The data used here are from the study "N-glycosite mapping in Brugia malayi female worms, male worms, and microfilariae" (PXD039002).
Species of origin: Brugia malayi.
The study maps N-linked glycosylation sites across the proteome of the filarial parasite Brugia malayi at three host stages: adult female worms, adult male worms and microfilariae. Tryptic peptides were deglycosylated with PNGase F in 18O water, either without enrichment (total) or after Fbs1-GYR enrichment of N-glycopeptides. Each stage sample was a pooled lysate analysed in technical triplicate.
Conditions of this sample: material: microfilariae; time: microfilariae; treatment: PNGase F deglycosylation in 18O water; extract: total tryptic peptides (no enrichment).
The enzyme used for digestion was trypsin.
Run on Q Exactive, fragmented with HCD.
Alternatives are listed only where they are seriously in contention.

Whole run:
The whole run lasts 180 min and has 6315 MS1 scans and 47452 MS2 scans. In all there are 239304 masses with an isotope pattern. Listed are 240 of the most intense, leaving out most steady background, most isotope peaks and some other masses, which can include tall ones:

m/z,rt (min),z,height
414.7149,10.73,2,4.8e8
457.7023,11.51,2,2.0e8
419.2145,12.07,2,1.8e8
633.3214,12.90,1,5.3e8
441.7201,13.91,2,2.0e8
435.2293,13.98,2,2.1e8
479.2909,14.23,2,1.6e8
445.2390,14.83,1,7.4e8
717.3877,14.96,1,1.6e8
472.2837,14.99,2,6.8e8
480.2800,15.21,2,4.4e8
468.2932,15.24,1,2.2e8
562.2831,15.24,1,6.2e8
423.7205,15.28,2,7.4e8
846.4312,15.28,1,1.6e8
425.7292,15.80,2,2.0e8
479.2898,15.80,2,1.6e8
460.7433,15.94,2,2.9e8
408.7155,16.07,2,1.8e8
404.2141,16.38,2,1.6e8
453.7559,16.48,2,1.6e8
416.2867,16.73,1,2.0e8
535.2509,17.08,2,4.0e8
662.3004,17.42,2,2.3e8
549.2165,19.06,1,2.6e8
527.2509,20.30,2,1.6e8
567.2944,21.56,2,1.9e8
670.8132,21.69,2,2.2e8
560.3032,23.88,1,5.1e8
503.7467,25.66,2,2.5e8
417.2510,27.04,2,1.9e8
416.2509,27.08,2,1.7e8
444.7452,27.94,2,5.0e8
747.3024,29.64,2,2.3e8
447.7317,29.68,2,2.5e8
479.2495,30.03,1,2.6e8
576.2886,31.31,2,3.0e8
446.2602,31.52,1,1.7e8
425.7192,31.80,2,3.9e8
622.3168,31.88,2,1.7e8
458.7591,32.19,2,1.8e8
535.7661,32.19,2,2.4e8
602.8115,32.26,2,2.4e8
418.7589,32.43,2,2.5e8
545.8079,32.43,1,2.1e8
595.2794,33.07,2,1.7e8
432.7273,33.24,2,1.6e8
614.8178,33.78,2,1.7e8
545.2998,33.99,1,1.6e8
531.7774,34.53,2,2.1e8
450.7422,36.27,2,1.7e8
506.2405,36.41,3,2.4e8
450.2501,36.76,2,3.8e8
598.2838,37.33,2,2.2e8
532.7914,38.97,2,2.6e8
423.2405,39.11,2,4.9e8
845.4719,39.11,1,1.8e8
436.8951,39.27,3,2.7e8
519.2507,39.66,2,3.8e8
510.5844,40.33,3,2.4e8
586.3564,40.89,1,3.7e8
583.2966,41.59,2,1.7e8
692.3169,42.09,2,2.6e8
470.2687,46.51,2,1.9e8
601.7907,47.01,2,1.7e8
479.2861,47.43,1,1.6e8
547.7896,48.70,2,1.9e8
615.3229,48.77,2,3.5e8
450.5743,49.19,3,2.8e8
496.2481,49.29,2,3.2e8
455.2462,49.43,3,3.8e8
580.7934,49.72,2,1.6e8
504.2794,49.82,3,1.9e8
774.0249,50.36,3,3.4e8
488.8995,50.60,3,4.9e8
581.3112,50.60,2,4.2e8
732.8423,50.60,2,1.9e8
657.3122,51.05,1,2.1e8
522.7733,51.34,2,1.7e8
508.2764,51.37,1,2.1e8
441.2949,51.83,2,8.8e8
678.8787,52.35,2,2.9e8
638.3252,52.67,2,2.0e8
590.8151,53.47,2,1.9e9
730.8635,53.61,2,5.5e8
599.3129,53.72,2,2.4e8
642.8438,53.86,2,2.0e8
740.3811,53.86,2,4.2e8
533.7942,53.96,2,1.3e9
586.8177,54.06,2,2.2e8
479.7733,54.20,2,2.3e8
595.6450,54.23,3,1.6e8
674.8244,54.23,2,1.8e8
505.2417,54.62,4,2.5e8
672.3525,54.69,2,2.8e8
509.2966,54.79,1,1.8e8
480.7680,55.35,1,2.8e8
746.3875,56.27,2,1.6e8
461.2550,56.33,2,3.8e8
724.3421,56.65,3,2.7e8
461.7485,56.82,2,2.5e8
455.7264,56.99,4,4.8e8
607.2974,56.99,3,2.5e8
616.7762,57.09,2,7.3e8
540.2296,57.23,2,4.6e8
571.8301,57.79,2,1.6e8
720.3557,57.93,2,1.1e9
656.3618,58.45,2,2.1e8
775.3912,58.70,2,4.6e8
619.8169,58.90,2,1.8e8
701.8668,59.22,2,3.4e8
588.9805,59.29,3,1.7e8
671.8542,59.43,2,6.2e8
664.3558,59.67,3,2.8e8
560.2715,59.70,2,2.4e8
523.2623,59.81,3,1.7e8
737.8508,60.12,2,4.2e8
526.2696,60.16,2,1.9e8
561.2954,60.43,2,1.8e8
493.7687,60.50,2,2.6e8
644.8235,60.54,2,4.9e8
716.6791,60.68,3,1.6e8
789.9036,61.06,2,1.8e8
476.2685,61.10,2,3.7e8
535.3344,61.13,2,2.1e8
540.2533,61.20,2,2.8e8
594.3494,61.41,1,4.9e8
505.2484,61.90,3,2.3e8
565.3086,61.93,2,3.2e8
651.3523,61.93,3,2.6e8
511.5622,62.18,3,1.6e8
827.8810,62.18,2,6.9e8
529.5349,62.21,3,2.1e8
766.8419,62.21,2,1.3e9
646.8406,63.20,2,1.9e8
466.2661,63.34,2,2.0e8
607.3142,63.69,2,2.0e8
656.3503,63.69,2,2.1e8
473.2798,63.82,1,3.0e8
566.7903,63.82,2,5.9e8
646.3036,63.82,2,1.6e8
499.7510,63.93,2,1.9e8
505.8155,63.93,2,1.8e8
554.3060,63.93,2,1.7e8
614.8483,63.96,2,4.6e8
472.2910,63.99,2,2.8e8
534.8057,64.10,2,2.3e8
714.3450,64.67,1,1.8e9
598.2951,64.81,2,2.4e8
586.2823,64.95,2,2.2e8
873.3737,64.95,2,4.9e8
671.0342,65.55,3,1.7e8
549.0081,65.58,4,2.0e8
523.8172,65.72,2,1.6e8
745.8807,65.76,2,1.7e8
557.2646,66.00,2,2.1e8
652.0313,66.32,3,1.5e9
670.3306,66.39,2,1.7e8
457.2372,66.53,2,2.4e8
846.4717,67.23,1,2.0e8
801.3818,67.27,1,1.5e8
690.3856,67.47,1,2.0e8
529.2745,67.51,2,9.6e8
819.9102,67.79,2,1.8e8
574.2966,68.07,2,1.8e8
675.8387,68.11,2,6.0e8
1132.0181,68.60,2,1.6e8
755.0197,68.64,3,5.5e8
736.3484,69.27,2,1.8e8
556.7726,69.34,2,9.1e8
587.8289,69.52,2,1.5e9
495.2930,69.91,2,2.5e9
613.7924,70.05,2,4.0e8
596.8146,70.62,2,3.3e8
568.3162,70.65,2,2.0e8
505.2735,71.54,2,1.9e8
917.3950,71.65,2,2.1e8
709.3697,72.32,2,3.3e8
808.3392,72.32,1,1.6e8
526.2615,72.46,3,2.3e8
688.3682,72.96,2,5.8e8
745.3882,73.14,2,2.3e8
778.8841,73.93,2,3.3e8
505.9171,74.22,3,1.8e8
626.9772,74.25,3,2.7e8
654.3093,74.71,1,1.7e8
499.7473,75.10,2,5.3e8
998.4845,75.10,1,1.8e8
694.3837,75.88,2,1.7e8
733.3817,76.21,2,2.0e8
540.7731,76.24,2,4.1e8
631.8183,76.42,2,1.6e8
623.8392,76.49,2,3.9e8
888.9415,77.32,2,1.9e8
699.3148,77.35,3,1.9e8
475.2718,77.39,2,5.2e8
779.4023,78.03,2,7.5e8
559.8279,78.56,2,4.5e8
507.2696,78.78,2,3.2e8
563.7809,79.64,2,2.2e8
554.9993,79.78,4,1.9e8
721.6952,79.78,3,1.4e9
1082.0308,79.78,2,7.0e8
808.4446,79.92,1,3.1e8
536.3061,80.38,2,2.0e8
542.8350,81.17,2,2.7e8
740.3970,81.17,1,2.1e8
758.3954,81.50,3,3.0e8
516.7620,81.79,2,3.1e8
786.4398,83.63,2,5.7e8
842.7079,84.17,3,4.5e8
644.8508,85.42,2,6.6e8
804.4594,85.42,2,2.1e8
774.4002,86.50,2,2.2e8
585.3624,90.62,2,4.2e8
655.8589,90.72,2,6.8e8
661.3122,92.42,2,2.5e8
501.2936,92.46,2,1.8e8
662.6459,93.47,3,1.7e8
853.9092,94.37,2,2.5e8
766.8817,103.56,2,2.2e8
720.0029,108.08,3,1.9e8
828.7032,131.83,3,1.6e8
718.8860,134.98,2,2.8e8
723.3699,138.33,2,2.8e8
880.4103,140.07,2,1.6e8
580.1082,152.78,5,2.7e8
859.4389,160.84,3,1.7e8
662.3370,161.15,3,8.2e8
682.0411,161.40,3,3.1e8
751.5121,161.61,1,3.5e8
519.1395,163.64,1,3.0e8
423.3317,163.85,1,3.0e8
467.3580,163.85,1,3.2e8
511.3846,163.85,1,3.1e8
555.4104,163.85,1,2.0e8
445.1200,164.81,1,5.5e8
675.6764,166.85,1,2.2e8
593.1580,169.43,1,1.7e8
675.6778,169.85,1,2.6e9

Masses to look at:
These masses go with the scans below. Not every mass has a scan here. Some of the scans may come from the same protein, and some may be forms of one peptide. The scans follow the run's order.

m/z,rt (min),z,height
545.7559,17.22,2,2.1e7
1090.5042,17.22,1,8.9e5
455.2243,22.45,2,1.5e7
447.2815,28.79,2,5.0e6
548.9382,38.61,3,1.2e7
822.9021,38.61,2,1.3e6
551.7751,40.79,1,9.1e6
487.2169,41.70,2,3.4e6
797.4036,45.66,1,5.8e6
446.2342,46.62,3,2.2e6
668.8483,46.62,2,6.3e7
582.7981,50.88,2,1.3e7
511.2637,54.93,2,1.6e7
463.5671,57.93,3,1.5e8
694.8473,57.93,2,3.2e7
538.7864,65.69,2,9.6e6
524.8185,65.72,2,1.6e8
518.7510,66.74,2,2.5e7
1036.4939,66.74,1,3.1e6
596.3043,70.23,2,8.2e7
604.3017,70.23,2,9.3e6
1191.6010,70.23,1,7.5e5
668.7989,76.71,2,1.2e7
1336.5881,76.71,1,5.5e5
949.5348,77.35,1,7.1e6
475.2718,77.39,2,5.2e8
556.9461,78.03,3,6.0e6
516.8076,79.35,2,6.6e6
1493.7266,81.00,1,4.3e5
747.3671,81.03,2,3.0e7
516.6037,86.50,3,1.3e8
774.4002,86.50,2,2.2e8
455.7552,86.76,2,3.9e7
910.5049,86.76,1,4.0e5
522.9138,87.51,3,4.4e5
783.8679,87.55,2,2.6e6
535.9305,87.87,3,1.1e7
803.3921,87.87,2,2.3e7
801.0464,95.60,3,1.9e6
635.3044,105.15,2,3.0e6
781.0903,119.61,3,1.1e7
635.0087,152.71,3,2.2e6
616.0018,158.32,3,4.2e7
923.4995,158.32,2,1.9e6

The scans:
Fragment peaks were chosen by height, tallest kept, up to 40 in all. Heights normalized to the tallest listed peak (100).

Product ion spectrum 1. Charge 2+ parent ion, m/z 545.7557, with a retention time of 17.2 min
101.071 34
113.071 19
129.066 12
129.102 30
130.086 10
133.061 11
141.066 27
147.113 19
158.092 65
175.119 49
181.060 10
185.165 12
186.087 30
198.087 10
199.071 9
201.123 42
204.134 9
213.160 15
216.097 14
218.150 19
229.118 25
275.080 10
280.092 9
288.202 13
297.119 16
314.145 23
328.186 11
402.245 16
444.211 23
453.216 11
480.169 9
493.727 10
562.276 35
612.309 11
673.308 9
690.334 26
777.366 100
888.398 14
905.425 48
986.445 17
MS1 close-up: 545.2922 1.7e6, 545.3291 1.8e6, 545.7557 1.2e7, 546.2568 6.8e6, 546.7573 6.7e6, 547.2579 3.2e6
Hits:
1) NAQSQC[+57.0215]NLR | 0.99
Source protein: Uncharacterized protein (Bm2837, A0A4E9FJF8)
Annotated peaks: {"101.071": "immonium Q", "158.092": "a2", "175.119": "y1", "186.087": "b2", "198.087": "int. QS-H2O", "216.097": "int. QS", "275.080": "int. C[+57.0215]N", "288.202": "y2", "297.119": "b3-NH3", "314.145": "b3", "402.245": "y3", "444.211": "y7-H2O(2+)", "453.216": "y7(2+)", "562.276": "y4", "673.308": "y5-NH3", "690.334": "y5", "777.366": "y6", "888.398": "y7-NH3", "905.425": "y7"}

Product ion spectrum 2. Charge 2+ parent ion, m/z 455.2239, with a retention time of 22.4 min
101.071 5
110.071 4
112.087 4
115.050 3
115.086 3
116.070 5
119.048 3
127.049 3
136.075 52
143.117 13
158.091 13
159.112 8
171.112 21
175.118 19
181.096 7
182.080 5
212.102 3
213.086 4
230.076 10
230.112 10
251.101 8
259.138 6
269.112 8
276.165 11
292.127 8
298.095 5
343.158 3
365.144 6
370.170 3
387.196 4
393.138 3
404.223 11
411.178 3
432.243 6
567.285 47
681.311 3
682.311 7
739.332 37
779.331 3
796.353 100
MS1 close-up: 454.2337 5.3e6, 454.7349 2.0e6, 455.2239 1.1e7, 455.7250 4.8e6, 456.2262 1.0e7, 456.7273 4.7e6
Hits:
1) LGGDYQTR | 0.99
Source protein: Bm2001 (Bm2001, A0A1P6BST3)
Annotated peaks: {"101.071": "immonium Q", "112.087": "immonium R-NH3", "115.050": "int. GG", "136.075": "immonium Y", "143.117": "a2", "158.091": "y1-NH3", "171.112": "b2", "175.118": "y1", "212.102": "int. QT-H2O", "230.076": "int. GGD", "230.112": "int. QT", "259.138": "y2-NH3", "276.165": "y2", "292.127": "int. YQ", "343.158": "b4", "370.170": "y6(2+)", "387.196": "y3-NH3", "393.138": "int. GGDY", "404.223": "y3", "567.285": "y4", "682.311": "y5", "739.332": "y6", "779.331": "y7-NH3", "796.353": "y7"}

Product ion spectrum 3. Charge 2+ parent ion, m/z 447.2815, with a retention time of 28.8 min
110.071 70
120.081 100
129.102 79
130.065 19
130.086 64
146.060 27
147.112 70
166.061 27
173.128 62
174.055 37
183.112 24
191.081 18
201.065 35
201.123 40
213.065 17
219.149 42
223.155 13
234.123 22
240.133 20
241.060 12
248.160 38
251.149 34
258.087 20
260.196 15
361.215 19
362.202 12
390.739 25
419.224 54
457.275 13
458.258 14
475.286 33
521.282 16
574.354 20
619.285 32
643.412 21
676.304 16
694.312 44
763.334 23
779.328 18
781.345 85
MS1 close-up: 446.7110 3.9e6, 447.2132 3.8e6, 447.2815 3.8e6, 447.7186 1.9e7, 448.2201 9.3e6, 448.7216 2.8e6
Hits:
1) IHQAALLK | 0.99
Source protein: Bm2001 (Bm2001, A0A1P6BST3)
Annotated peaks: {"110.071": "immonium H", "129.102": "y1-H2O", "130.086": "y1-NH3", "147.112": "y1", "223.155": "a2", "251.149": "b2", "260.196": "y2", "390.739": "y7(2+)", "521.282": "b5", "643.412": "y6"}

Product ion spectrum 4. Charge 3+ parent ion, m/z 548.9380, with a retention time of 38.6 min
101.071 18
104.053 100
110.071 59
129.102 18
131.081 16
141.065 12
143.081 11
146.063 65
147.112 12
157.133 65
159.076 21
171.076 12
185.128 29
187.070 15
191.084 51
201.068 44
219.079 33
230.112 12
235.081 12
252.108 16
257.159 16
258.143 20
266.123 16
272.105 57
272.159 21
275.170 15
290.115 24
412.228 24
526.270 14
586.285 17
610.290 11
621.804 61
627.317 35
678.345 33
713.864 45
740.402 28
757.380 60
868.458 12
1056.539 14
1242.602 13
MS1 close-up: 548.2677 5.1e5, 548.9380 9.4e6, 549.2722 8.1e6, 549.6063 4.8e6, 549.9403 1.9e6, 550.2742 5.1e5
Hits:
1) MSAIADSTQLTNHQK | 0.99
Source protein: Bm2001 (Bm2001, A0A1P6BST3)
Annotated peaks: {"101.071": "immonium Q", "104.053": "immonium M", "110.071": "immonium H", "129.102": "y1-H2O", "131.081": "int. SA-CO", "141.065": "int. SA-H2O", "147.112": "y1", "157.133": "int. AI-CO", "159.076": "int. SA", "185.128": "int. AI", "187.070": "int. AD", "191.084": "a2", "201.068": "b2-H2O", "219.079": "b2", "230.112": "int. TQ", "252.108": "int. NH", "257.159": "y2-H2O", "258.143": "y2-NH3", "266.123": "int. HQ", "272.105": "b3-H2O", "272.159": "int. SAI", "275.170": "y2", "290.115": "b3", "412.228": "y3", "526.270": "y4", "586.285": "y10(2+)", "610.290": "y5-NH3", "621.804": "y11(2+)", "627.317": "y5", "678.345": "y12(2+)", "713.864": "y13(2+)", "740.402": "y6", "757.380": "y14(2+)", "868.458": "y7", "1056.539": "y9", "1242.602": "y11"}

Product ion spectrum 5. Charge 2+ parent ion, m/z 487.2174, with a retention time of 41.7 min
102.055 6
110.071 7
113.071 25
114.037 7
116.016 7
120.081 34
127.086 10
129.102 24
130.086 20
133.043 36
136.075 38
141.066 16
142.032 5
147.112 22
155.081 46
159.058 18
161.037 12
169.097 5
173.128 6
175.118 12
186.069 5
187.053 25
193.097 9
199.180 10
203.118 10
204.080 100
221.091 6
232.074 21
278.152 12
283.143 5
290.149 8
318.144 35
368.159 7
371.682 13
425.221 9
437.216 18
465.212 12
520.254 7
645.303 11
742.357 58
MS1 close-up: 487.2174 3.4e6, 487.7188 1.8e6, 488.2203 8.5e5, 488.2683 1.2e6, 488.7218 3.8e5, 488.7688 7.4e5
Hits:
1) C[+57.0215]APGYFMK | 0.99
Source protein: Uncharacterized protein (Bm2837, A0A4E9FJF8)
Annotated peaks: {"120.081": "immonium F", "127.086": "int. PG-CO", "129.102": "y1-H2O", "130.086": "y1-NH3", "133.043": "a1", "136.075": "immonium Y", "147.112": "y1", "155.081": "int. PG", "169.097": "int. AP", "193.097": "int. GY-CO", "204.080": "a2", "221.091": "int. GY", "232.074": "b2", "278.152": "y2", "318.144": "int. PGY", "368.159": "int. GYF", "371.682": "y6(2+)", "425.221": "y3", "465.212": "int. PGYF", "645.303": "y5", "742.357": "y6"}

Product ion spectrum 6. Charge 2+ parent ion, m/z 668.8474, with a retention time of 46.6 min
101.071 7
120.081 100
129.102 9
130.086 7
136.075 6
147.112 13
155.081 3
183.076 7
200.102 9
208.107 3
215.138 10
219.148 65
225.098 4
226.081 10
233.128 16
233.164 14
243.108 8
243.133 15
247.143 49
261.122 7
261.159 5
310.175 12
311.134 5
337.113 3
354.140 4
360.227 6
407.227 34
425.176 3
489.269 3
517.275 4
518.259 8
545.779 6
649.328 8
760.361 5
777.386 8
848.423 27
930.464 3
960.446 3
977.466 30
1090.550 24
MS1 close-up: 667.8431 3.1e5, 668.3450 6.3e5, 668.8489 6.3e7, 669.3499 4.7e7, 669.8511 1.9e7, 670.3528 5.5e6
Hits:
1) VFIEAQNQPYK | 0.99
Source protein: Uncharacterized protein (Bm2837, A0A4E9FJF8)
Annotated peaks: {"101.071": "immonium Q", "120.081": "immonium F", "129.102": "y1-H2O", "130.086": "y1-NH3", "136.075": "immonium Y", "147.112": "y1", "200.102": "int. AQ", "215.138": "int. IE-CO", "219.148": "a2", "233.128": "int. PY-CO", "233.164": "int. FI-CO", "243.108": "int. QN", "243.133": "int. IE", "247.143": "b2", "261.122": "int. PY", "261.159": "int. FI", "310.175": "y2", "360.227": "b3", "407.227": "y3", "489.269": "b4", "517.275": "y4-H2O", "518.259": "y4-NH3", "545.779": "y9(2+)", "649.328": "y5", "760.361": "y6-NH3", "777.386": "y6", "848.423": "y7", "930.464": "b8", "960.446": "y8-NH3", "977.466": "y8", "1090.550": "y9"}

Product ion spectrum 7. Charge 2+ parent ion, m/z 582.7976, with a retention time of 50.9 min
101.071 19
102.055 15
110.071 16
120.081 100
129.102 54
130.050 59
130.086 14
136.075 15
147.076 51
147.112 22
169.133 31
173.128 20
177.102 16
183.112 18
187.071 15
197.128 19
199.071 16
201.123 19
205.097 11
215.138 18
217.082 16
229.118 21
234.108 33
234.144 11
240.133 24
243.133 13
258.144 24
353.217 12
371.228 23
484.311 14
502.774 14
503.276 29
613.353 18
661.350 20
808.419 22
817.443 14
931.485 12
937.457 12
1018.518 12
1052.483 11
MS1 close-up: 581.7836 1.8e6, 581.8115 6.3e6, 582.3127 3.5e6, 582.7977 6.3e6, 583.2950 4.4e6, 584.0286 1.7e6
Hits:
1) KEILEGFNSQ | 0.99
Source protein: Bm2001 (Bm2001, A0A1P6BST3)
Annotated peaks: {"101.071": "immonium Q", "102.055": "immonium E", "120.081": "immonium F", "130.050": "y1-NH3", "147.076": "y1", "177.102": "int. GF-CO", "187.071": "int. EG", "205.097": "int. GF", "215.138": "int. EI-CO", "217.082": "y2-NH3", "234.108": "y2", "240.133": "b2-H2O", "243.133": "int. EI", "258.144": "b2", "353.217": "b3-H2O", "371.228": "b3", "484.311": "b4", "613.353": "b5", "817.443": "b7", "931.485": "b8", "1018.518": "b9"}

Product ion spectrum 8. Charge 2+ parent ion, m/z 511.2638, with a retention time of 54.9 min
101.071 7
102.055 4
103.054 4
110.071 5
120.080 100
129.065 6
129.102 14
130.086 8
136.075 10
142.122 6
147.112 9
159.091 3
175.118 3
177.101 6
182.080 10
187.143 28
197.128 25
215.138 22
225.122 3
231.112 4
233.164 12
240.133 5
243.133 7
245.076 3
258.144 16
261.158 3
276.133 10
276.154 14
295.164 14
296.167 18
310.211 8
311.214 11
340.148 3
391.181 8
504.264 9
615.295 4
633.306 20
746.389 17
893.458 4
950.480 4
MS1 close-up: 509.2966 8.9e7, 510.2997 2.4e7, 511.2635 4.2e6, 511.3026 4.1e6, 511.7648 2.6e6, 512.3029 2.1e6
Hits:
1) AGFIEIDEK | 0.99
Source protein: Bm1988, isoform b (bma-srp-2.5, A0A0J9XMW6)
Annotated peaks: {"101.071": "a2", "102.055": "immonium E", "120.080": "immonium F", "129.065": "b2", "129.102": "y1-H2O", "130.086": "y1-NH3", "147.112": "y1", "215.138": "int. IE-CO", "225.122": "int. IE-H2O", "233.164": "int. FI-CO", "243.133": "int. IE", "245.076": "int. DE", "258.144": "y2-H2O", "261.158": "int. FI", "276.133": "b3", "276.154": "y2", "391.181": "y3", "504.264": "y4", "615.295": "y5-H2O", "633.306": "y5", "746.389": "y6", "893.458": "y7", "950.480": "y8"}

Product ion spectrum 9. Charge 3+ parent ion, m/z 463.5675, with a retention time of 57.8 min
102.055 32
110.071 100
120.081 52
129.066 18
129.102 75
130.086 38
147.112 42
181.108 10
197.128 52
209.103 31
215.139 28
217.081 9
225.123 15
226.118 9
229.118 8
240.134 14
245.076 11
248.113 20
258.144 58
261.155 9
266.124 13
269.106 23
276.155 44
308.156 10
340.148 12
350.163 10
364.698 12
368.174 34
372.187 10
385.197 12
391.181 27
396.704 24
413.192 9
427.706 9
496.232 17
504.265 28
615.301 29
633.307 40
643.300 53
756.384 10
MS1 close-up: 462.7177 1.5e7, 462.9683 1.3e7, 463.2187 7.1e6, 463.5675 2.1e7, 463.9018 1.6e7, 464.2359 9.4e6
Relative to scan 8, the neutral mass is about 367.17 Da heavier. Recurring here: that scan's y1, y2, y3, y4 and y5. Moved by the same mass: that scan's b2 to 496.232 (b5 here), b3 to 643.300 (b6 here).
Hits:
1) VMHAGFIEIDEK | 0.99
Source protein: Bm1988, isoform b (bma-srp-2.5, A0A0J9XMW6)
Annotated peaks: {"102.055": "immonium E", "110.071": "immonium H", "120.081": "immonium F", "129.066": "int. AG", "129.102": "y1-H2O", "130.086": "y1-NH3", "147.112": "y1", "181.108": "int. HA-CO", "209.103": "int. HA", "217.081": "int. DE-CO", "229.118": "int. ID", "245.076": "int. DE", "258.144": "y2-H2O", "266.124": "int. HAG", "269.106": "int. MH", "276.155": "y2", "350.163": "b3-H2O", "368.174": "b3", "391.181": "y3", "413.192": "int. HAGF", "496.232": "b5", "504.265": "y4", "615.301": "y5-H2O", "633.307": "y5", "643.300": "b6", "756.384": "b7"}

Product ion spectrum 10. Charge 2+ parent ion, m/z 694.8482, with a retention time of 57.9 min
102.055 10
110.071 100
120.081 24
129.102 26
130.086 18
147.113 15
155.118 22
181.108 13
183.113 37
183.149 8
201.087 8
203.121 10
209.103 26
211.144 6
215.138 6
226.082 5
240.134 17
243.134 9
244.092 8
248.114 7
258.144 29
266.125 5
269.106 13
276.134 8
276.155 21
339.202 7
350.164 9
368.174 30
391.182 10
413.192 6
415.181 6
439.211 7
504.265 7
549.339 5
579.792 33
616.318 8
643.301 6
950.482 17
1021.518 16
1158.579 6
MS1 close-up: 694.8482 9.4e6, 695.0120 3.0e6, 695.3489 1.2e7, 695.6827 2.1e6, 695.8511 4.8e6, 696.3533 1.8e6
Same neutral mass as scan 9, in a different charge state and at about the same time. The peaks in common include scan 9's b3, b6, y1, y2, y3 and y4.
Hits:
1) VMHAGFIEIDEK | 0.99
Source protein: Bm1988, isoform b (bma-srp-2.5, A0A0J9XMW6)
Annotated peaks: {"102.055": "immonium E", "110.071": "immonium H", "120.081": "immonium F", "129.102": "y1-H2O", "130.086": "y1-NH3", "147.113": "y1", "181.108": "int. HA-CO", "203.121": "a2", "209.103": "int. HA", "215.138": "int. IE-CO", "243.134": "int. IE", "258.144": "y2-H2O", "266.125": "int. HAG", "269.106": "int. MH", "276.134": "int. AGF", "276.155": "y2", "350.164": "b3-H2O", "368.174": "b3", "391.182": "y3", "413.192": "int. HAGF", "439.211": "b4", "504.265": "y4", "579.792": "y10(2+)", "643.301": "b6", "950.482": "y8", "1021.518": "y9", "1158.579": "y10"}

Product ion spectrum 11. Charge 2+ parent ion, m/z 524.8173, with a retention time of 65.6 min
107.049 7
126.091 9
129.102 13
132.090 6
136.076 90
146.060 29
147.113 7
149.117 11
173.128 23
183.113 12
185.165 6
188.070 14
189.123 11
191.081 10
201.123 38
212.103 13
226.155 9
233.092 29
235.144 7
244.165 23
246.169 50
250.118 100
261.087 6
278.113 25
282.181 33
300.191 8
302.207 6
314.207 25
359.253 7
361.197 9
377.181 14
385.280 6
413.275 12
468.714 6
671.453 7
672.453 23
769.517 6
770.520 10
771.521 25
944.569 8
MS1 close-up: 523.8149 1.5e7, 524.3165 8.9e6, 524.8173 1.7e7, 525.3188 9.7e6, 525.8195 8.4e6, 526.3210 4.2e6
Hits:
1) NYVTVIIPK picked at isotope +2 | 0.60
Source protein: Bm1988, isoform b (bma-srp-2.5, A0A0J9XMW6), if the peptide is right
Annotated peaks: {"129.102": "y1-H2O", "136.076": "immonium Y", "147.113": "y1", "226.155": "y2-H2O", "244.165": "y2", "250.118": "a2", "261.087": "b2-NH3", "278.113": "b2", "282.181": "int. VTV-H2O", "300.191": "int. VTV", "314.207": "int. TVI", "377.181": "b3", "413.275": "int. VTVI", "769.517": "y7", "770.520": "y7 13C", "771.521": "y7 13C2"}

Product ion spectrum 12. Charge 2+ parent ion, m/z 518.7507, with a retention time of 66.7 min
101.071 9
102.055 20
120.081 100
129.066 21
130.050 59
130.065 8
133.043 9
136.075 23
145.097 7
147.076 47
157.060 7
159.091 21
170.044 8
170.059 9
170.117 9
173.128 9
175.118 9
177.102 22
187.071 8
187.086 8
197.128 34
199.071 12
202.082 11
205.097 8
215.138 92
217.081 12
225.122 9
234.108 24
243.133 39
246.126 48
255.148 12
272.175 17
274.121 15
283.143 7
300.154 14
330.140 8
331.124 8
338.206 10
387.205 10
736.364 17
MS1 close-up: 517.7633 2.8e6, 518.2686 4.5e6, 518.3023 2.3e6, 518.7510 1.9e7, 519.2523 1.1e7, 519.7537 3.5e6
Compared with scan 7, this peptide measures about 128.09 Da lighter. The peaks in common include scan 7's y1 and y2. Moved by the same mass: scan 7's b3 to 243.133 (b2 here).
Hits:
1) EILEGFNSQ | 0.90
Source protein: Bm2001 (Bm2001, A0A1P6BST3)
Annotated peaks: {"101.071": "immonium Q", "102.055": "a1", "120.081": "immonium F", "129.066": "y1-H2O", "130.050": "y1-NH3", "147.076": "y1", "177.102": "int. GF-CO", "187.071": "int. EG", "202.082": "int. NS", "205.097": "int. GF", "215.138": "a2", "217.081": "y2-NH3", "225.122": "b2-H2O", "234.108": "y2", "243.133": "b2", "300.154": "int. LEG", "330.140": "y3-H2O", "331.124": "y3-NH3", "338.206": "b3-H2O"}

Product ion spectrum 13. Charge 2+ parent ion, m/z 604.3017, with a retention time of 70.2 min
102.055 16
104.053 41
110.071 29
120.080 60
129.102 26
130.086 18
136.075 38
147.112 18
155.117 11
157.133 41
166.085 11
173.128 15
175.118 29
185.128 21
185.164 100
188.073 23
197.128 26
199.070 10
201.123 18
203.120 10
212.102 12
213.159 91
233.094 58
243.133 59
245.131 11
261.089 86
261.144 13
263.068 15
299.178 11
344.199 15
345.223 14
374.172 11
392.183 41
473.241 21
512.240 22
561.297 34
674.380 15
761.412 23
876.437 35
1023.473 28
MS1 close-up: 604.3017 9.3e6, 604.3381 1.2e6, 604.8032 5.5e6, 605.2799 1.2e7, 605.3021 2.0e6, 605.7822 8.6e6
Hits:
1) AIM[+15.9949]DSLSEAVR | 0.99
Source protein: Bm2001 (Bm2001, A0A1P6BST3)
Annotated peaks: {"102.055": "immonium E", "104.053": "immonium M", "157.133": "a2", "175.118": "y1", "185.128": "b2", "345.223": "y3", "512.240": "y9(2+)", "561.297": "y5", "674.380": "y6", "761.412": "y7", "876.437": "y8", "1023.473": "y9"}

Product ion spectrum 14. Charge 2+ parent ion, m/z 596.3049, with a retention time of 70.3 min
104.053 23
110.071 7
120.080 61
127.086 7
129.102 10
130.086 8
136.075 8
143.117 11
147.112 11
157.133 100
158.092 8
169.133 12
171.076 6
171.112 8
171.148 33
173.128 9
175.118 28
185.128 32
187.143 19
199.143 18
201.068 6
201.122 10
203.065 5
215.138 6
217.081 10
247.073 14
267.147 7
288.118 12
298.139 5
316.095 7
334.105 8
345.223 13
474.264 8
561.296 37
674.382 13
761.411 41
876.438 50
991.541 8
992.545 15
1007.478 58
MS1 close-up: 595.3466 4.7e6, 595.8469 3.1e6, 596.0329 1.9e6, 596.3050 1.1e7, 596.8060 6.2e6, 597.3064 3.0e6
Compared with scan 13, this peptide measures about 15.99 Da lighter. Shared peaks include scan 13's b2, y1, y3, y5, y6, y7 and y8. Shifted by that mass: that scan's y9 to 1007.478.
Hits:
1) AIMDSLSEAVR | 0.99
Source protein: Bm2001 (Bm2001, A0A1P6BST3)
Annotated peaks: {"104.053": "immonium M", "143.117": "int. AV-CO", "157.133": "a2", "158.092": "y1-NH3", "171.112": "int. AV", "173.128": "int. SL-CO", "175.118": "y1", "185.128": "b2", "201.122": "int. SL", "203.065": "int. DS", "217.081": "int. SE", "247.073": "int. MD", "288.118": "int. SEA", "316.095": "int. MDS-H2O", "334.105": "int. MDS", "345.223": "y3", "474.264": "y4", "561.296": "y5", "674.382": "y6", "761.411": "y7", "876.438": "y8", "1007.478": "y9"}

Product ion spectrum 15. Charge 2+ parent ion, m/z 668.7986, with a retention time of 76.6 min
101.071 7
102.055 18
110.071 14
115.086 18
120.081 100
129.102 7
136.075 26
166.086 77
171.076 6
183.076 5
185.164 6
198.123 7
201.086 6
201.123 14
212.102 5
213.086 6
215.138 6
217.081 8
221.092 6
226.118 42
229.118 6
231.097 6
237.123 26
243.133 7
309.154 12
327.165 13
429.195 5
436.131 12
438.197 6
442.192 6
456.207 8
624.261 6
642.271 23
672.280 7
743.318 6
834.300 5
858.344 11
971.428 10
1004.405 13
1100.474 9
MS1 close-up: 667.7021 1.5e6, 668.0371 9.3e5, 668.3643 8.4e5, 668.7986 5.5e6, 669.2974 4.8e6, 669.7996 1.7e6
Hits:
1) TDPQTEADIEAF | 0.99
Source protein: Bm2001 (Bm2001, A0A1P6BST3)
Annotated peaks: {"101.071": "immonium Q", "102.055": "immonium E", "120.081": "immonium F", "166.086": "y1", "183.076": "int. EA-H2O", "198.123": "int. PQ-CO", "201.086": "int. EA", "201.123": "int. DI-CO", "213.086": "int. DP", "215.138": "int. IE-CO", "217.081": "b2", "226.118": "int. PQ", "229.118": "int. DI", "231.097": "int. TE", "237.123": "y2", "243.133": "int. IE", "309.154": "int. PQT-H2O", "327.165": "int. PQT", "429.195": "int. EADI", "442.192": "b4", "456.207": "int. PQTE", "642.271": "int. PQTEAD", "672.280": "b6", "743.318": "b7", "858.344": "b8", "971.428": "b9", "1100.474": "b10"}

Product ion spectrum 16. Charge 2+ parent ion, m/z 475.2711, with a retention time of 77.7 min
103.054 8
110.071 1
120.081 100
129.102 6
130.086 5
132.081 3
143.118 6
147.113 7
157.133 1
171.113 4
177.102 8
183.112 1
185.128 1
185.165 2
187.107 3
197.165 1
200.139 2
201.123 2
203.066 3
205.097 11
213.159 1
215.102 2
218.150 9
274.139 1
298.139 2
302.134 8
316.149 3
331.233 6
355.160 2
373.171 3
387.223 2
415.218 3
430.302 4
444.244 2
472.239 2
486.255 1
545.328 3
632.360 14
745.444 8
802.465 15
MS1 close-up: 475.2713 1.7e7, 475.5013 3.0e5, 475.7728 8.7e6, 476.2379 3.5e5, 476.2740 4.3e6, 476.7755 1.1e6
Hits:
1) FGLSDVLAK | 0.99
Source protein: Bm1988, isoform b (bma-srp-2.5, A0A0J9XMW6)
Annotated peaks: {"120.081": "immonium F", "129.102": "y1-H2O", "130.086": "y1-NH3", "143.118": "int. GL-CO", "147.113": "y1", "157.133": "int. LA-CO", "171.113": "int. GL", "177.102": "a2", "185.128": "int. LA", "185.165": "int. VL-CO", "187.107": "int. DV-CO", "200.139": "y2-H2O", "201.123": "y2-NH3", "203.066": "int. SD", "205.097": "b2", "213.159": "int. VL", "215.102": "int. DV", "218.150": "y2", "298.139": "int. LSD-H2O", "302.134": "int. SDV", "316.149": "int. LSD", "331.233": "y3", "373.171": "int. GLSD", "415.218": "int. LSDV", "430.302": "y4", "545.328": "y5", "632.360": "y6", "745.444": "y7", "802.465": "y8"}

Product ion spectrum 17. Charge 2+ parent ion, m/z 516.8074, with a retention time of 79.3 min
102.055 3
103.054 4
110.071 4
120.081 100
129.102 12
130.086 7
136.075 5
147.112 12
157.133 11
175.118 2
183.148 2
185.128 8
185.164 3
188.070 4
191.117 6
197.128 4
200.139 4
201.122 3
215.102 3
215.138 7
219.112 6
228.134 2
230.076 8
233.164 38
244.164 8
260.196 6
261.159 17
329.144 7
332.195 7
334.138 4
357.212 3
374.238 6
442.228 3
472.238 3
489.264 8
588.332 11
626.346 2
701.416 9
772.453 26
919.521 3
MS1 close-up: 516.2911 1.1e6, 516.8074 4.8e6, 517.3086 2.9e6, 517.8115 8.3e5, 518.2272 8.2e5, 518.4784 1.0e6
Hits:
1) LFAIVDNLK | 0.99
Source protein: Bm1988, isoform b (bma-srp-2.5, A0A0J9XMW6)
Annotated peaks: {"120.081": "immonium F", "129.102": "y1-H2O", "130.086": "y1-NH3", "147.112": "y1", "157.133": "int. AI-CO", "185.128": "int. AI", "191.117": "int. FA-CO", "200.139": "int. NL-CO", "215.102": "int. VD", "219.112": "int. FA", "228.134": "int. NL", "230.076": "int. DN", "233.164": "a2", "260.196": "y2", "261.159": "b2", "329.144": "int. VDN", "332.195": "b3", "357.212": "y3-NH3", "374.238": "y3", "442.228": "int. IVDN", "472.238": "y4-NH3", "489.264": "y4", "588.332": "y5", "701.416": "y6", "772.453": "y7", "919.521": "y8"}

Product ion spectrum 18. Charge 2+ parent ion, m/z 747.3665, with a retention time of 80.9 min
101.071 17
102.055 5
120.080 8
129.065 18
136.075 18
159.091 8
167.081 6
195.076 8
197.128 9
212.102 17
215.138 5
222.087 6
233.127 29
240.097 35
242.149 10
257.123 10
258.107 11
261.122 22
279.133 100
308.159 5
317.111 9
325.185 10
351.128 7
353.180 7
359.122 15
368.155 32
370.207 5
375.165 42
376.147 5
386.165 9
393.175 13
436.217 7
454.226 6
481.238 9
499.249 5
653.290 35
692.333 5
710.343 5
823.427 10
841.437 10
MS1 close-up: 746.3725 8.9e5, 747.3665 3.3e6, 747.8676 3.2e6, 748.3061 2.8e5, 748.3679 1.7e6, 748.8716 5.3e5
Hits:
1) EQQLQTLPYNPY | 0.99
Source protein: Uncharacterized protein (Bm2837, A0A4E9FJF8)
Annotated peaks: {"101.071": "immonium Q", "102.055": "a1", "136.075": "immonium Y", "197.128": "int. TL-H2O", "212.102": "int. NP", "215.138": "int. TL", "240.097": "b2-H2O", "242.149": "int. QL", "257.123": "int. QQ", "258.107": "b2", "261.122": "y2-H2O", "279.133": "y2", "368.155": "b3-H2O", "370.207": "int. QQL", "375.165": "y3-H2O", "376.147": "y3-NH3", "386.165": "b3", "393.175": "y3", "481.238": "b4-H2O", "499.249": "b4", "653.290": "y5", "710.343": "b6-H2O", "823.427": "b7-H2O", "841.437": "b7"}

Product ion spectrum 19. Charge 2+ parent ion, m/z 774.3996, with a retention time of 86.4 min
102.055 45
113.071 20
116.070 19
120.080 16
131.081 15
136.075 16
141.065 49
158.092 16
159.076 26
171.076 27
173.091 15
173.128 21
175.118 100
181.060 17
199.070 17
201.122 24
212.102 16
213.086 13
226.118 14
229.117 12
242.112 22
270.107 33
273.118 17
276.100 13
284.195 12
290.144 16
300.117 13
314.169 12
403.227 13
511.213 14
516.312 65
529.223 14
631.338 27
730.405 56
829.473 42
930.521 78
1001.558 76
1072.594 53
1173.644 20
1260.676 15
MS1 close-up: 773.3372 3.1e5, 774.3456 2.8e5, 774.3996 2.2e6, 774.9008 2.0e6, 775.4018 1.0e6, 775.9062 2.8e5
Hits:
1) GTESTAATVVDLIDR | 0.99
Source protein: Bm1988, isoform b (bma-srp-2.5, A0A0J9XMW6)
Annotated peaks: {"102.055": "immonium E", "131.081": "a2", "141.065": "b2-H2O", "158.092": "y1-NH3", "159.076": "b2", "173.091": "int. TA", "173.128": "int. TV-CO", "175.118": "y1", "201.122": "int. TV", "229.117": "int. DL", "270.107": "b3-H2O", "273.118": "y2-NH3", "290.144": "y2", "314.169": "int. VVD", "403.227": "y3", "516.312": "y4", "529.223": "b6-H2O", "631.338": "y5", "730.405": "y6", "829.473": "y7", "930.521": "y8", "1001.558": "y9", "1072.594": "y10", "1173.644": "y11", "1260.676": "y12"}

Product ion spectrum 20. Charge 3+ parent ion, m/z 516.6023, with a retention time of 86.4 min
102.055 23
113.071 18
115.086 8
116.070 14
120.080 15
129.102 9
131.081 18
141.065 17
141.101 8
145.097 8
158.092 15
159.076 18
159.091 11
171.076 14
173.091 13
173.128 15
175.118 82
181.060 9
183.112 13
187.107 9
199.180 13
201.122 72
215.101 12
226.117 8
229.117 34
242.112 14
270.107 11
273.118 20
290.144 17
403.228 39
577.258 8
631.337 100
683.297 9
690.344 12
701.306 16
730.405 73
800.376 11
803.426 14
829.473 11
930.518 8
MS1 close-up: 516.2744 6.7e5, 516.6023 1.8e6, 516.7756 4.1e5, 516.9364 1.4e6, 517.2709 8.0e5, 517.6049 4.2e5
Same neutral mass as scan 19, in a different charge state and at about the same time. Shared peaks include that scan's b2, y1, y2, y3, y5, y6, y7 and y8.
Hits:
1) GTESTAATVVDLIDR | 0.99
Source protein: Bm1988, isoform b (bma-srp-2.5, A0A0J9XMW6)
Annotated peaks: {"102.055": "immonium E", "131.081": "a2", "141.065": "b2-H2O", "145.097": "int. TA-CO", "158.092": "y1-NH3", "159.076": "b2", "173.091": "int. TA", "173.128": "int. TV-CO", "175.118": "y1", "183.112": "int. TV-H2O", "187.107": "int. VD-CO", "201.122": "int. TV", "215.101": "int. VD", "229.117": "int. DL", "270.107": "b3-H2O", "273.118": "y2-NH3", "290.144": "y2", "403.228": "y3", "631.337": "y5", "701.306": "b8-H2O", "730.405": "y6", "800.376": "b9-H2O", "829.473": "y7", "930.518": "y8"}

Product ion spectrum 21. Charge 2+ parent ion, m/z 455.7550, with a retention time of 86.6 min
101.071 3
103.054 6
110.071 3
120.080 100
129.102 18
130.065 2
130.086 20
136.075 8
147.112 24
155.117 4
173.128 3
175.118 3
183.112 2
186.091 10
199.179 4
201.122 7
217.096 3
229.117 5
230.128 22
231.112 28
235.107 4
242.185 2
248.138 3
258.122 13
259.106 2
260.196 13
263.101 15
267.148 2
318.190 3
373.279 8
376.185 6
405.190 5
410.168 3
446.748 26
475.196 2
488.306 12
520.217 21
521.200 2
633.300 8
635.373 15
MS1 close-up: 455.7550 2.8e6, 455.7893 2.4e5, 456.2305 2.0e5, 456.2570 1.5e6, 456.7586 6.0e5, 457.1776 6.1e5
Hits:
1) QFFDLLK | 0.99
Source protein: Bm2001 (Bm2001, A0A1P6BST3)
Annotated peaks: {"101.071": "a1", "120.080": "immonium F", "129.102": "y1-H2O", "130.086": "y1-NH3", "147.112": "y1", "201.122": "int. DL-CO", "229.117": "int. DL", "235.107": "int. FD-CO", "242.185": "y2-H2O", "248.138": "a2", "258.122": "b2-H2O", "259.106": "b2-NH3", "260.196": "y2", "263.101": "int. FD", "318.190": "y5(2+)", "373.279": "y3", "376.185": "int. FDL", "405.190": "b3-H2O", "410.168": "int. FFD", "446.748": "p-H2O(2+)", "488.306": "y4", "520.217": "b4-H2O", "521.200": "b4-NH3", "633.300": "b5-H2O", "635.373": "y5"}

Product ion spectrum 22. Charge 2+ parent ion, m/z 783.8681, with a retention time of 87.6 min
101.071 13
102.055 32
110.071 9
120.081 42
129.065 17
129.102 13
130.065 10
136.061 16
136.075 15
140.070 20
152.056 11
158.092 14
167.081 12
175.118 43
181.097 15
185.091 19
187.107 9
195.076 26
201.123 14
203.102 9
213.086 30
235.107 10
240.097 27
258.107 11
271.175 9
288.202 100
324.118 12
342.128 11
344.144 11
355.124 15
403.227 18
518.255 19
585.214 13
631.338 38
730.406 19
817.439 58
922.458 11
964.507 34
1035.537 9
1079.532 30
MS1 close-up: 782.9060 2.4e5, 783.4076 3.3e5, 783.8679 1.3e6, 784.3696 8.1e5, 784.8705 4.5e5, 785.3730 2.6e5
Hits:
1) ETEQDFSVLDDLR | 0.99
Source protein: Bm5068, isoform c (Bm5068, A0A4E9F0D7)
Annotated peaks: {"101.071": "immonium Q", "102.055": "a1", "120.081": "immonium F", "158.092": "y1-NH3", "175.118": "y1", "187.107": "int. SV", "203.102": "a2", "213.086": "b2-H2O", "235.107": "int. FS", "240.097": "int. EQ-H2O", "258.107": "int. EQ", "271.175": "y2-NH3", "288.202": "y2", "342.128": "b3-H2O", "344.144": "int. LDD", "403.227": "y3", "518.255": "y4", "585.214": "b5-H2O", "631.338": "y5", "730.406": "y6", "817.439": "y7", "964.507": "y8", "1079.532": "y9"}

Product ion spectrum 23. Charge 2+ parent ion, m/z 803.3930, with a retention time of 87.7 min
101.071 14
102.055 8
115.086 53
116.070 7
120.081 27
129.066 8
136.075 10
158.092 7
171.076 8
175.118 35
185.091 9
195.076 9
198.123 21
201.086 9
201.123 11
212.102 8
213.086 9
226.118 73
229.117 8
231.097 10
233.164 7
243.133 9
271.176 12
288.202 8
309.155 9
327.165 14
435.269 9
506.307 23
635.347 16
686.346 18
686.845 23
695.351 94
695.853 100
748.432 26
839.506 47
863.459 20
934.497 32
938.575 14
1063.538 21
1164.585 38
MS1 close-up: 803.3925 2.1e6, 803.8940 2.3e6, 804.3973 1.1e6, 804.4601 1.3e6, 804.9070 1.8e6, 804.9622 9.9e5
Hits:
1) TDPQTEADIEAFIR | 0.99
Source protein: Bm2001 (Bm2001, A0A1P6BST3)
Annotated peaks: {"101.071": "immonium Q", "102.055": "immonium E", "120.081": "immonium F", "158.092": "y1-NH3", "175.118": "y1", "185.091": "int. DP-CO", "198.123": "int. PQ-CO", "201.086": "int. EA", "201.123": "int. DI-CO", "213.086": "int. DP", "226.118": "int. PQ", "229.117": "int. DI", "231.097": "int. TE", "243.133": "int. IE", "271.176": "y2-NH3", "288.202": "y2", "309.155": "int. PQT-H2O", "327.165": "int. PQT", "435.269": "y3", "506.307": "y4", "635.347": "y5", "686.346": "y12-H2O(2+)", "686.845": "y12-H2O(2+) 13C", "695.351": "y12(2+)", "695.853": "y12(2+) 13C", "748.432": "y6", "863.459": "y7", "934.497": "y8", "1063.538": "y9", "1164.585": "y10"}

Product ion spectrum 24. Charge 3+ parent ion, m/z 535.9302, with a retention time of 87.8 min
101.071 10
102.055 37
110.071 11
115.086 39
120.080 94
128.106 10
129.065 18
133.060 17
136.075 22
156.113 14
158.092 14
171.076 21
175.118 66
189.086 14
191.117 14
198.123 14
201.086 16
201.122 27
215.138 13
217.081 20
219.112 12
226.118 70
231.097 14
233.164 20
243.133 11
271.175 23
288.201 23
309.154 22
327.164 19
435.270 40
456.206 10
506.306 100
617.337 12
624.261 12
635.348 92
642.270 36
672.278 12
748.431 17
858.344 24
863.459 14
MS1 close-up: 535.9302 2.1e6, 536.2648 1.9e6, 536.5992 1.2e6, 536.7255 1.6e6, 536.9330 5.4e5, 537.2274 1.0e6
Same neutral mass as scan 23, at another charge and at about the same time. The peaks in common include that scan's y1, y2, y3, y4, y5, y6 and y7.
Hits:
1) TDPQTEADIEAFIR | 0.99
Source protein: Bm2001 (Bm2001, A0A1P6BST3)
Annotated peaks: {"101.071": "immonium Q", "102.055": "immonium E", "120.080": "immonium F", "158.092": "y1-NH3", "175.118": "y1", "189.086": "a2", "191.117": "int. AF-CO", "198.123": "int. PQ-CO", "201.086": "int. EA", "215.138": "int. IE-CO", "217.081": "b2", "219.112": "int. AF", "226.118": "int. PQ", "231.097": "int. TE", "243.133": "int. IE", "271.175": "y2-NH3", "288.201": "y2", "309.154": "int. PQT-H2O", "327.164": "int. PQT", "435.270": "y3", "456.206": "int. PQTE", "506.306": "y4", "617.337": "y5-H2O", "635.348": "y5", "642.270": "int. PQTEAD", "672.278": "b6", "748.431": "y6", "858.344": "b8", "863.459": "y7"}

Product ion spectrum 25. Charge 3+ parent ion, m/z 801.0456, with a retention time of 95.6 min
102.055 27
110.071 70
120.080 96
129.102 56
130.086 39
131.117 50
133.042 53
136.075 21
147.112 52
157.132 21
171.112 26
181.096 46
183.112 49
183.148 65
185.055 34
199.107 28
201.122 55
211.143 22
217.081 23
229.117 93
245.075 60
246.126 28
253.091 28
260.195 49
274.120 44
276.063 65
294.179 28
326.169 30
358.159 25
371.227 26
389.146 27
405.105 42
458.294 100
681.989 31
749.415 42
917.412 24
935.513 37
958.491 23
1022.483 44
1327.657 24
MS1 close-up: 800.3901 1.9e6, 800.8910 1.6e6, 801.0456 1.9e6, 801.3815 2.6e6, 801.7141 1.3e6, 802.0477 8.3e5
Hits:
1) LDEPIDESDC[+57.0215]IGVAFDHVELK | 0.90
Source protein: Bm3443 (Bm3443, A0A0H5S2P9)
Annotated peaks: {"102.055": "immonium E", "110.071": "immonium H", "120.080": "immonium F", "129.102": "y1-H2O", "130.086": "y1-NH3", "133.042": "immonium C(cam)", "147.112": "y1", "201.122": "a2", "229.117": "b2", "260.195": "y2", "326.169": "int. PID", "358.159": "b3", "371.227": "y3-H2O", "681.989": "y18(3+)", "917.412": "y16(2+)", "958.491": "y8", "1022.483": "y18(2+)"}
Apparently also in the isolation window: IC[+57.0215]DEFSVSGFPTLK/2 at m/z 800.39, with b2 274.120, b3 389.146, y4 458.294, y7 749.415, y9 935.513

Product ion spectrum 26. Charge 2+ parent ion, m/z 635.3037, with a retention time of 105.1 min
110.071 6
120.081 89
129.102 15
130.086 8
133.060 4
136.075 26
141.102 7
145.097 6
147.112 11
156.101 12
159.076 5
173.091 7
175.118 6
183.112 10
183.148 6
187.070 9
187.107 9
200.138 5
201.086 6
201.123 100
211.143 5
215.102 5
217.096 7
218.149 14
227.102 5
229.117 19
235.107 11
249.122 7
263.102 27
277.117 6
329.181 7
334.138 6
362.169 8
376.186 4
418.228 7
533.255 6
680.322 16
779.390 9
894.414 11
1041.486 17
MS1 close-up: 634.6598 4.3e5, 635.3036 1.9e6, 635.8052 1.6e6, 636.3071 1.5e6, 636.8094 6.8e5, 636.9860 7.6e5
Hits:
1) DIFDVFDAEAK | 0.99
Source protein: Bm10439, isoform a (Bm10439, A0A1I9G3H3)
Annotated peaks: {"120.081": "immonium F", "129.102": "y1-H2O", "130.086": "y1-NH3", "147.112": "y1", "159.076": "int. DA-CO", "173.091": "int. AE-CO", "187.070": "int. DA", "187.107": "int. DV-CO", "200.138": "y2-H2O", "201.086": "int. AE", "201.123": "a2", "215.102": "int. DV", "218.149": "y2", "229.117": "b2", "235.107": "int. FD-CO", "263.102": "int. FD", "329.181": "y3-H2O", "334.138": "int. FDA", "362.169": "int. FDV", "376.186": "b3", "418.228": "y4", "533.255": "y5", "680.322": "y6", "779.390": "y7", "894.414": "y8", "1041.486": "y9"}

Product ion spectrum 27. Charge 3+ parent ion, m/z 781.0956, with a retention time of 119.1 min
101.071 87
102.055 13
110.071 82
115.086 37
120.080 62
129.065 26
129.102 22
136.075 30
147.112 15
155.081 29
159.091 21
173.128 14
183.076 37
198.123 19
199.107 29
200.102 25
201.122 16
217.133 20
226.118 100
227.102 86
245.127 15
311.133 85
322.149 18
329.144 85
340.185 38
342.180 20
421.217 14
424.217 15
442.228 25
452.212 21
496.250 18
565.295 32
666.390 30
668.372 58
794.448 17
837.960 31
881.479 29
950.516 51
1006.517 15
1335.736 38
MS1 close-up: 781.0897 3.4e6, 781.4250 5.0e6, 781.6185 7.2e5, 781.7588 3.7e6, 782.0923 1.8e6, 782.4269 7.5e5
Hits:
1) EAQLPQPEIPPFLSGAPSHVVK | 0.90
Source protein: Bm2001 (Bm2001, A0A1P6BST3)
Annotated peaks: {"101.071": "immonium Q", "102.055": "a1", "110.071": "immonium H", "120.080": "immonium F", "129.065": "int. GA", "129.102": "y1-H2O", "147.112": "y1", "173.128": "y3(2+)", "183.076": "b2-H2O", "198.123": "int. PQ-CO", "199.107": "int. PE-CO", "200.102": "int. AQ", "201.122": "int. LS", "217.133": "int. PF-CO", "226.118": "int. PQ", "227.102": "int. PE", "245.127": "int. PF", "311.133": "b3-H2O", "322.149": "int. PSH", "329.144": "b3", "340.185": "int. PEI", "342.180": "int. PPF", "421.217": "int. PSHV", "424.217": "b4-H2O", "442.228": "b4", "452.212": "int. PQPE", "565.295": "int. PQPEI", "666.390": "y6", "668.372": "y13(2+)", "794.448": "y8", "837.960": "y16(2+)", "881.479": "y9", "950.516": "y18(2+)", "1006.517": "b9", "1335.736": "y13"}

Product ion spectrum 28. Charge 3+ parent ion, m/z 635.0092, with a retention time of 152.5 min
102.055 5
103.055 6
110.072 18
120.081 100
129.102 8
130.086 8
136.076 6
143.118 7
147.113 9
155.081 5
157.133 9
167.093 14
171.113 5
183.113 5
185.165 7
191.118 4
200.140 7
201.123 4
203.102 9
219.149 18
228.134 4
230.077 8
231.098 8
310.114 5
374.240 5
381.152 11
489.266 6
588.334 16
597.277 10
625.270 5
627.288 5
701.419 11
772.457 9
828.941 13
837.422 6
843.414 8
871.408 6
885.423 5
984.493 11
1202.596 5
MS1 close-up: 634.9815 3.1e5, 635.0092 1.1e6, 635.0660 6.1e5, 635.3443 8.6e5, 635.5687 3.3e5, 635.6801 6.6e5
Relative to scan 17, this peptide measures about 870.41 Da heavier. Shared peaks include scan 17's y1, y3, y4, y5, y6 and y7. Shifted by that mass: that scan's b3 to 1202.596 (b10 here).
Hits:
1) FVADH[+57.0215]PFLFAIVDNLK | 0.70
Source protein: Bm1988, isoform b (bma-srp-2.5, A0A0J9XMW6), if the peptide is right
Annotated peaks: {"110.072": "immonium H", "120.081": "immonium F", "129.102": "y1-H2O", "130.086": "y1-NH3", "143.118": "int. VA-CO", "147.113": "y1", "171.113": "int. VA", "200.140": "int. NL-CO", "219.149": "a2", "228.134": "int. NL", "230.077": "int. DN", "310.114": "int. DH[+57.0215]", "374.240": "y3", "381.152": "int. ADH[+57.0215]", "489.266": "y4", "588.334": "y5", "627.288": "b5", "701.419": "y6", "772.457": "y7", "828.941": "y14(2+)", "843.414": "a7", "871.408": "b7", "984.493": "b8", "1202.596": "b10"}

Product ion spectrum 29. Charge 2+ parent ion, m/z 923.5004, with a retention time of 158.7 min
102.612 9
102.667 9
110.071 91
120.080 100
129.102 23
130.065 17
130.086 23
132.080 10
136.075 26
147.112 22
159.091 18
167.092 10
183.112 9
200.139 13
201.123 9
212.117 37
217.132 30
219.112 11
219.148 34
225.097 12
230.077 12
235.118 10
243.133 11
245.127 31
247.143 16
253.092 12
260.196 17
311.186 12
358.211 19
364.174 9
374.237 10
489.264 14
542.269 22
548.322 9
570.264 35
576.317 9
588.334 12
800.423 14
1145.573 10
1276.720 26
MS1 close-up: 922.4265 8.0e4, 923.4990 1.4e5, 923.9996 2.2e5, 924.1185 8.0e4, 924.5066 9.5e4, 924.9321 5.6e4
Relative to scan 17, the neutral mass is about 813.39 Da heavier. Recurring here: scan 17's y1, y2, y3, y4 and y5. Shifted by that mass: that scan's b3 to 1145.573 (b10 here).
Hits:
1) FVADHPFLFAIVDNLK | 0.99
Source protein: Bm1988, isoform b (bma-srp-2.5, A0A0J9XMW6)
Annotated peaks: {"110.071": "immonium H", "120.080": "immonium F", "129.102": "y1-H2O", "130.086": "y1-NH3", "147.112": "y1", "217.132": "int. PF-CO", "219.112": "int. FA", "219.148": "a2", "225.097": "int. DH-CO", "230.077": "int. DN", "235.118": "int. HP", "245.127": "int. PF", "247.143": "b2", "253.092": "int. DH", "260.196": "y2", "358.211": "int. PFL", "374.237": "y3", "489.264": "y4", "542.269": "a5", "570.264": "b5", "576.317": "int. PFLFA", "588.334": "y5", "800.423": "y14(2+)", "1145.573": "b10", "1276.720": "y11"}

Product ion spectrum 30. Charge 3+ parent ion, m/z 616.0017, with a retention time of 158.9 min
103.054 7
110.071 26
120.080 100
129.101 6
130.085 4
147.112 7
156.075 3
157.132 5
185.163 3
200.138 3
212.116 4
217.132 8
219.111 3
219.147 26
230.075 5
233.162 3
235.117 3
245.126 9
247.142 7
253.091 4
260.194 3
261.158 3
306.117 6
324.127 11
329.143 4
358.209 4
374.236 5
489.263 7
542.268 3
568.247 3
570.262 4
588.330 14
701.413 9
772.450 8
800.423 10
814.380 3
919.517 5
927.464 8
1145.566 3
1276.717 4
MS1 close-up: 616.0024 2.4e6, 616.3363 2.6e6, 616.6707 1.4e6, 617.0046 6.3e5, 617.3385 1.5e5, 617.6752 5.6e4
The same neutral mass as scan 29, in a different charge state and at about the same time. Shared peaks include scan 29's b10, y1, y2, y3, y4, y5, y11 and y14(2+).
Hits:
1) FVADHPFLFAIVDNLK | 0.99
Source protein: Bm1988, isoform b (bma-srp-2.5, A0A0J9XMW6)
Annotated peaks: {"110.071": "immonium H", "120.080": "immonium F", "129.101": "y1-H2O", "130.085": "y1-NH3", "147.112": "y1", "217.132": "int. PF-CO", "219.111": "int. FA", "219.147": "a2", "230.075": "int. DN", "233.162": "int. FL-CO", "235.117": "int. HP", "245.126": "int. PF", "247.142": "b2", "253.091": "int. DH", "260.194": "y2", "261.158": "int. FL", "324.127": "int. ADH", "329.143": "int. VDN", "358.209": "int. PFL", "374.236": "y3", "489.263": "y4", "542.268": "a5", "570.262": "b5", "588.330": "y5", "701.413": "y6", "772.450": "y7", "800.423": "y14(2+)", "814.380": "b7", "919.517": "y8", "927.464": "b8", "1145.566": "b10", "1276.717": "y11"}

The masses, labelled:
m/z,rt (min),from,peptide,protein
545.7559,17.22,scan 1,NAQSQC[+57.0215]NLR,Uncharacterized protein (A0A4E9FJF8)
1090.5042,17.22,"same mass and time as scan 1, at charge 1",NAQSQC[+57.0215]NLR,Uncharacterized protein (A0A4E9FJF8)
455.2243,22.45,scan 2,LGGDYQTR,Bm2001 (A0A1P6BST3)
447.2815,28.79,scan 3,IHQAALLK,Bm2001 (A0A1P6BST3)
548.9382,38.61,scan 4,MSAIADSTQLTNHQK,Bm2001 (A0A1P6BST3)
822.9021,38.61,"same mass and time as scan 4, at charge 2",MSAIADSTQLTNHQK,Bm2001 (A0A1P6BST3)
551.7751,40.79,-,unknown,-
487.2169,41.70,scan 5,C[+57.0215]APGYFMK,Uncharacterized protein (A0A4E9FJF8)
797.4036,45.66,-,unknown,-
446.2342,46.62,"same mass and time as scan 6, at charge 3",VFIEAQNQPYK,Uncharacterized protein (A0A4E9FJF8)
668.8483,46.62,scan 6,VFIEAQNQPYK,Uncharacterized protein (A0A4E9FJF8)
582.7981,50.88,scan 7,KEILEGFNSQ,Bm2001 (A0A1P6BST3)
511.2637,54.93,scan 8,AGFIEIDEK,bma-srp-2.5
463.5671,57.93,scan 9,VMHAGFIEIDEK,bma-srp-2.5
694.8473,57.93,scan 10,VMHAGFIEIDEK,bma-srp-2.5
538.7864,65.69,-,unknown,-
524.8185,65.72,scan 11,NYVTVIIPK picked at isotope +2 (uncertain),"bma-srp-2.5, if the peptide is right"
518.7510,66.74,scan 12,EILEGFNSQ,Bm2001 (A0A1P6BST3)
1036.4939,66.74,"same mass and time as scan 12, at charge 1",EILEGFNSQ,Bm2001 (A0A1P6BST3)
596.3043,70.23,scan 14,AIMDSLSEAVR,Bm2001 (A0A1P6BST3)
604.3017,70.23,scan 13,AIM[+15.9949]DSLSEAVR,Bm2001 (A0A1P6BST3)
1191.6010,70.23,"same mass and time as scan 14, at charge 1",AIMDSLSEAVR,Bm2001 (A0A1P6BST3)
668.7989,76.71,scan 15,TDPQTEADIEAF,Bm2001 (A0A1P6BST3)
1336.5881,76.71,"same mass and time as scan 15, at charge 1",TDPQTEADIEAF,Bm2001 (A0A1P6BST3)
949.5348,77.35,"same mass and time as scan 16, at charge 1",FGLSDVLAK,bma-srp-2.5
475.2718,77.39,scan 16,FGLSDVLAK,bma-srp-2.5
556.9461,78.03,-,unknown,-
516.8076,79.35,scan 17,LFAIVDNLK,bma-srp-2.5
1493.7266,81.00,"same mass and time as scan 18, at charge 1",EQQLQTLPYNPY,Uncharacterized protein (A0A4E9FJF8)
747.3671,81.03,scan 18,EQQLQTLPYNPY,Uncharacterized protein (A0A4E9FJF8)
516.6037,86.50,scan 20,GTESTAATVVDLIDR,bma-srp-2.5
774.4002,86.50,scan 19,GTESTAATVVDLIDR,bma-srp-2.5
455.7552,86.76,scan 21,QFFDLLK,Bm2001 (A0A1P6BST3)
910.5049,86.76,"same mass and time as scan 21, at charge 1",QFFDLLK,Bm2001 (A0A1P6BST3)
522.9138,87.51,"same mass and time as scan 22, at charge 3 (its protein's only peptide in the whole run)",ETEQDFSVLDDLR,"Bm5068, isoform c (A0A4E9F0D7) (rests on one peptide)"
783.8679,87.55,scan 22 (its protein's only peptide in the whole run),ETEQDFSVLDDLR,"Bm5068, isoform c (A0A4E9F0D7) (rests on one peptide)"
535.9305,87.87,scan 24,TDPQTEADIEAFIR,Bm2001 (A0A1P6BST3)
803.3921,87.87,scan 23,TDPQTEADIEAFIR,Bm2001 (A0A1P6BST3)
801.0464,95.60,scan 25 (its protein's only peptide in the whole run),LDEPIDESDC[+57.0215]IGVAFDHVELK,Bm3443 (A0A0H5S2P9) (rests on one peptide)
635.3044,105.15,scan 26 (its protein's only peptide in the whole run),DIFDVFDAEAK,"Bm10439, isoform a (A0A1I9G3H3) (rests on one peptide)"
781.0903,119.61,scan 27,EAQLPQPEIPPFLSGAPSHVVK,Bm2001 (A0A1P6BST3)
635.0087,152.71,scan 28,FVADH[+57.0215]PFLFAIVDNLK (uncertain),"bma-srp-2.5, if the peptide is right"
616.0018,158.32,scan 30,FVADHPFLFAIVDNLK,bma-srp-2.5
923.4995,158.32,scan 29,FVADHPFLFAIVDNLK,bma-srp-2.5

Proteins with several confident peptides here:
- Scans 1, 5, 6 and 18: 4 peptides of Uncharacterized protein (Bm2837, A0A4E9FJF8). These scans cover residues 60-67, 104-112 and 163-185 of its 194 residues.
- Scans 2, 3, 4, 7, 12, 13, 14, 15, 21, 23, 24 and 27: 10 peptides of Bm2001 (Bm2001, A0A1P6BST3). These scans cover residues 20-48, 54-67, 69-76, 94-101, 113-127 and 133-153 of its 153 residues.
- Scans 8, 9, 10, 16, 17, 19, 20, 29 and 30: 6 peptides of Bm1988, isoform b (bma-srp-2.5, A0A0J9XMW6). These scans cover residues 257-265, 332-358 and 365-380 of its 390 residues. Scans 11 and 28 may belong here too.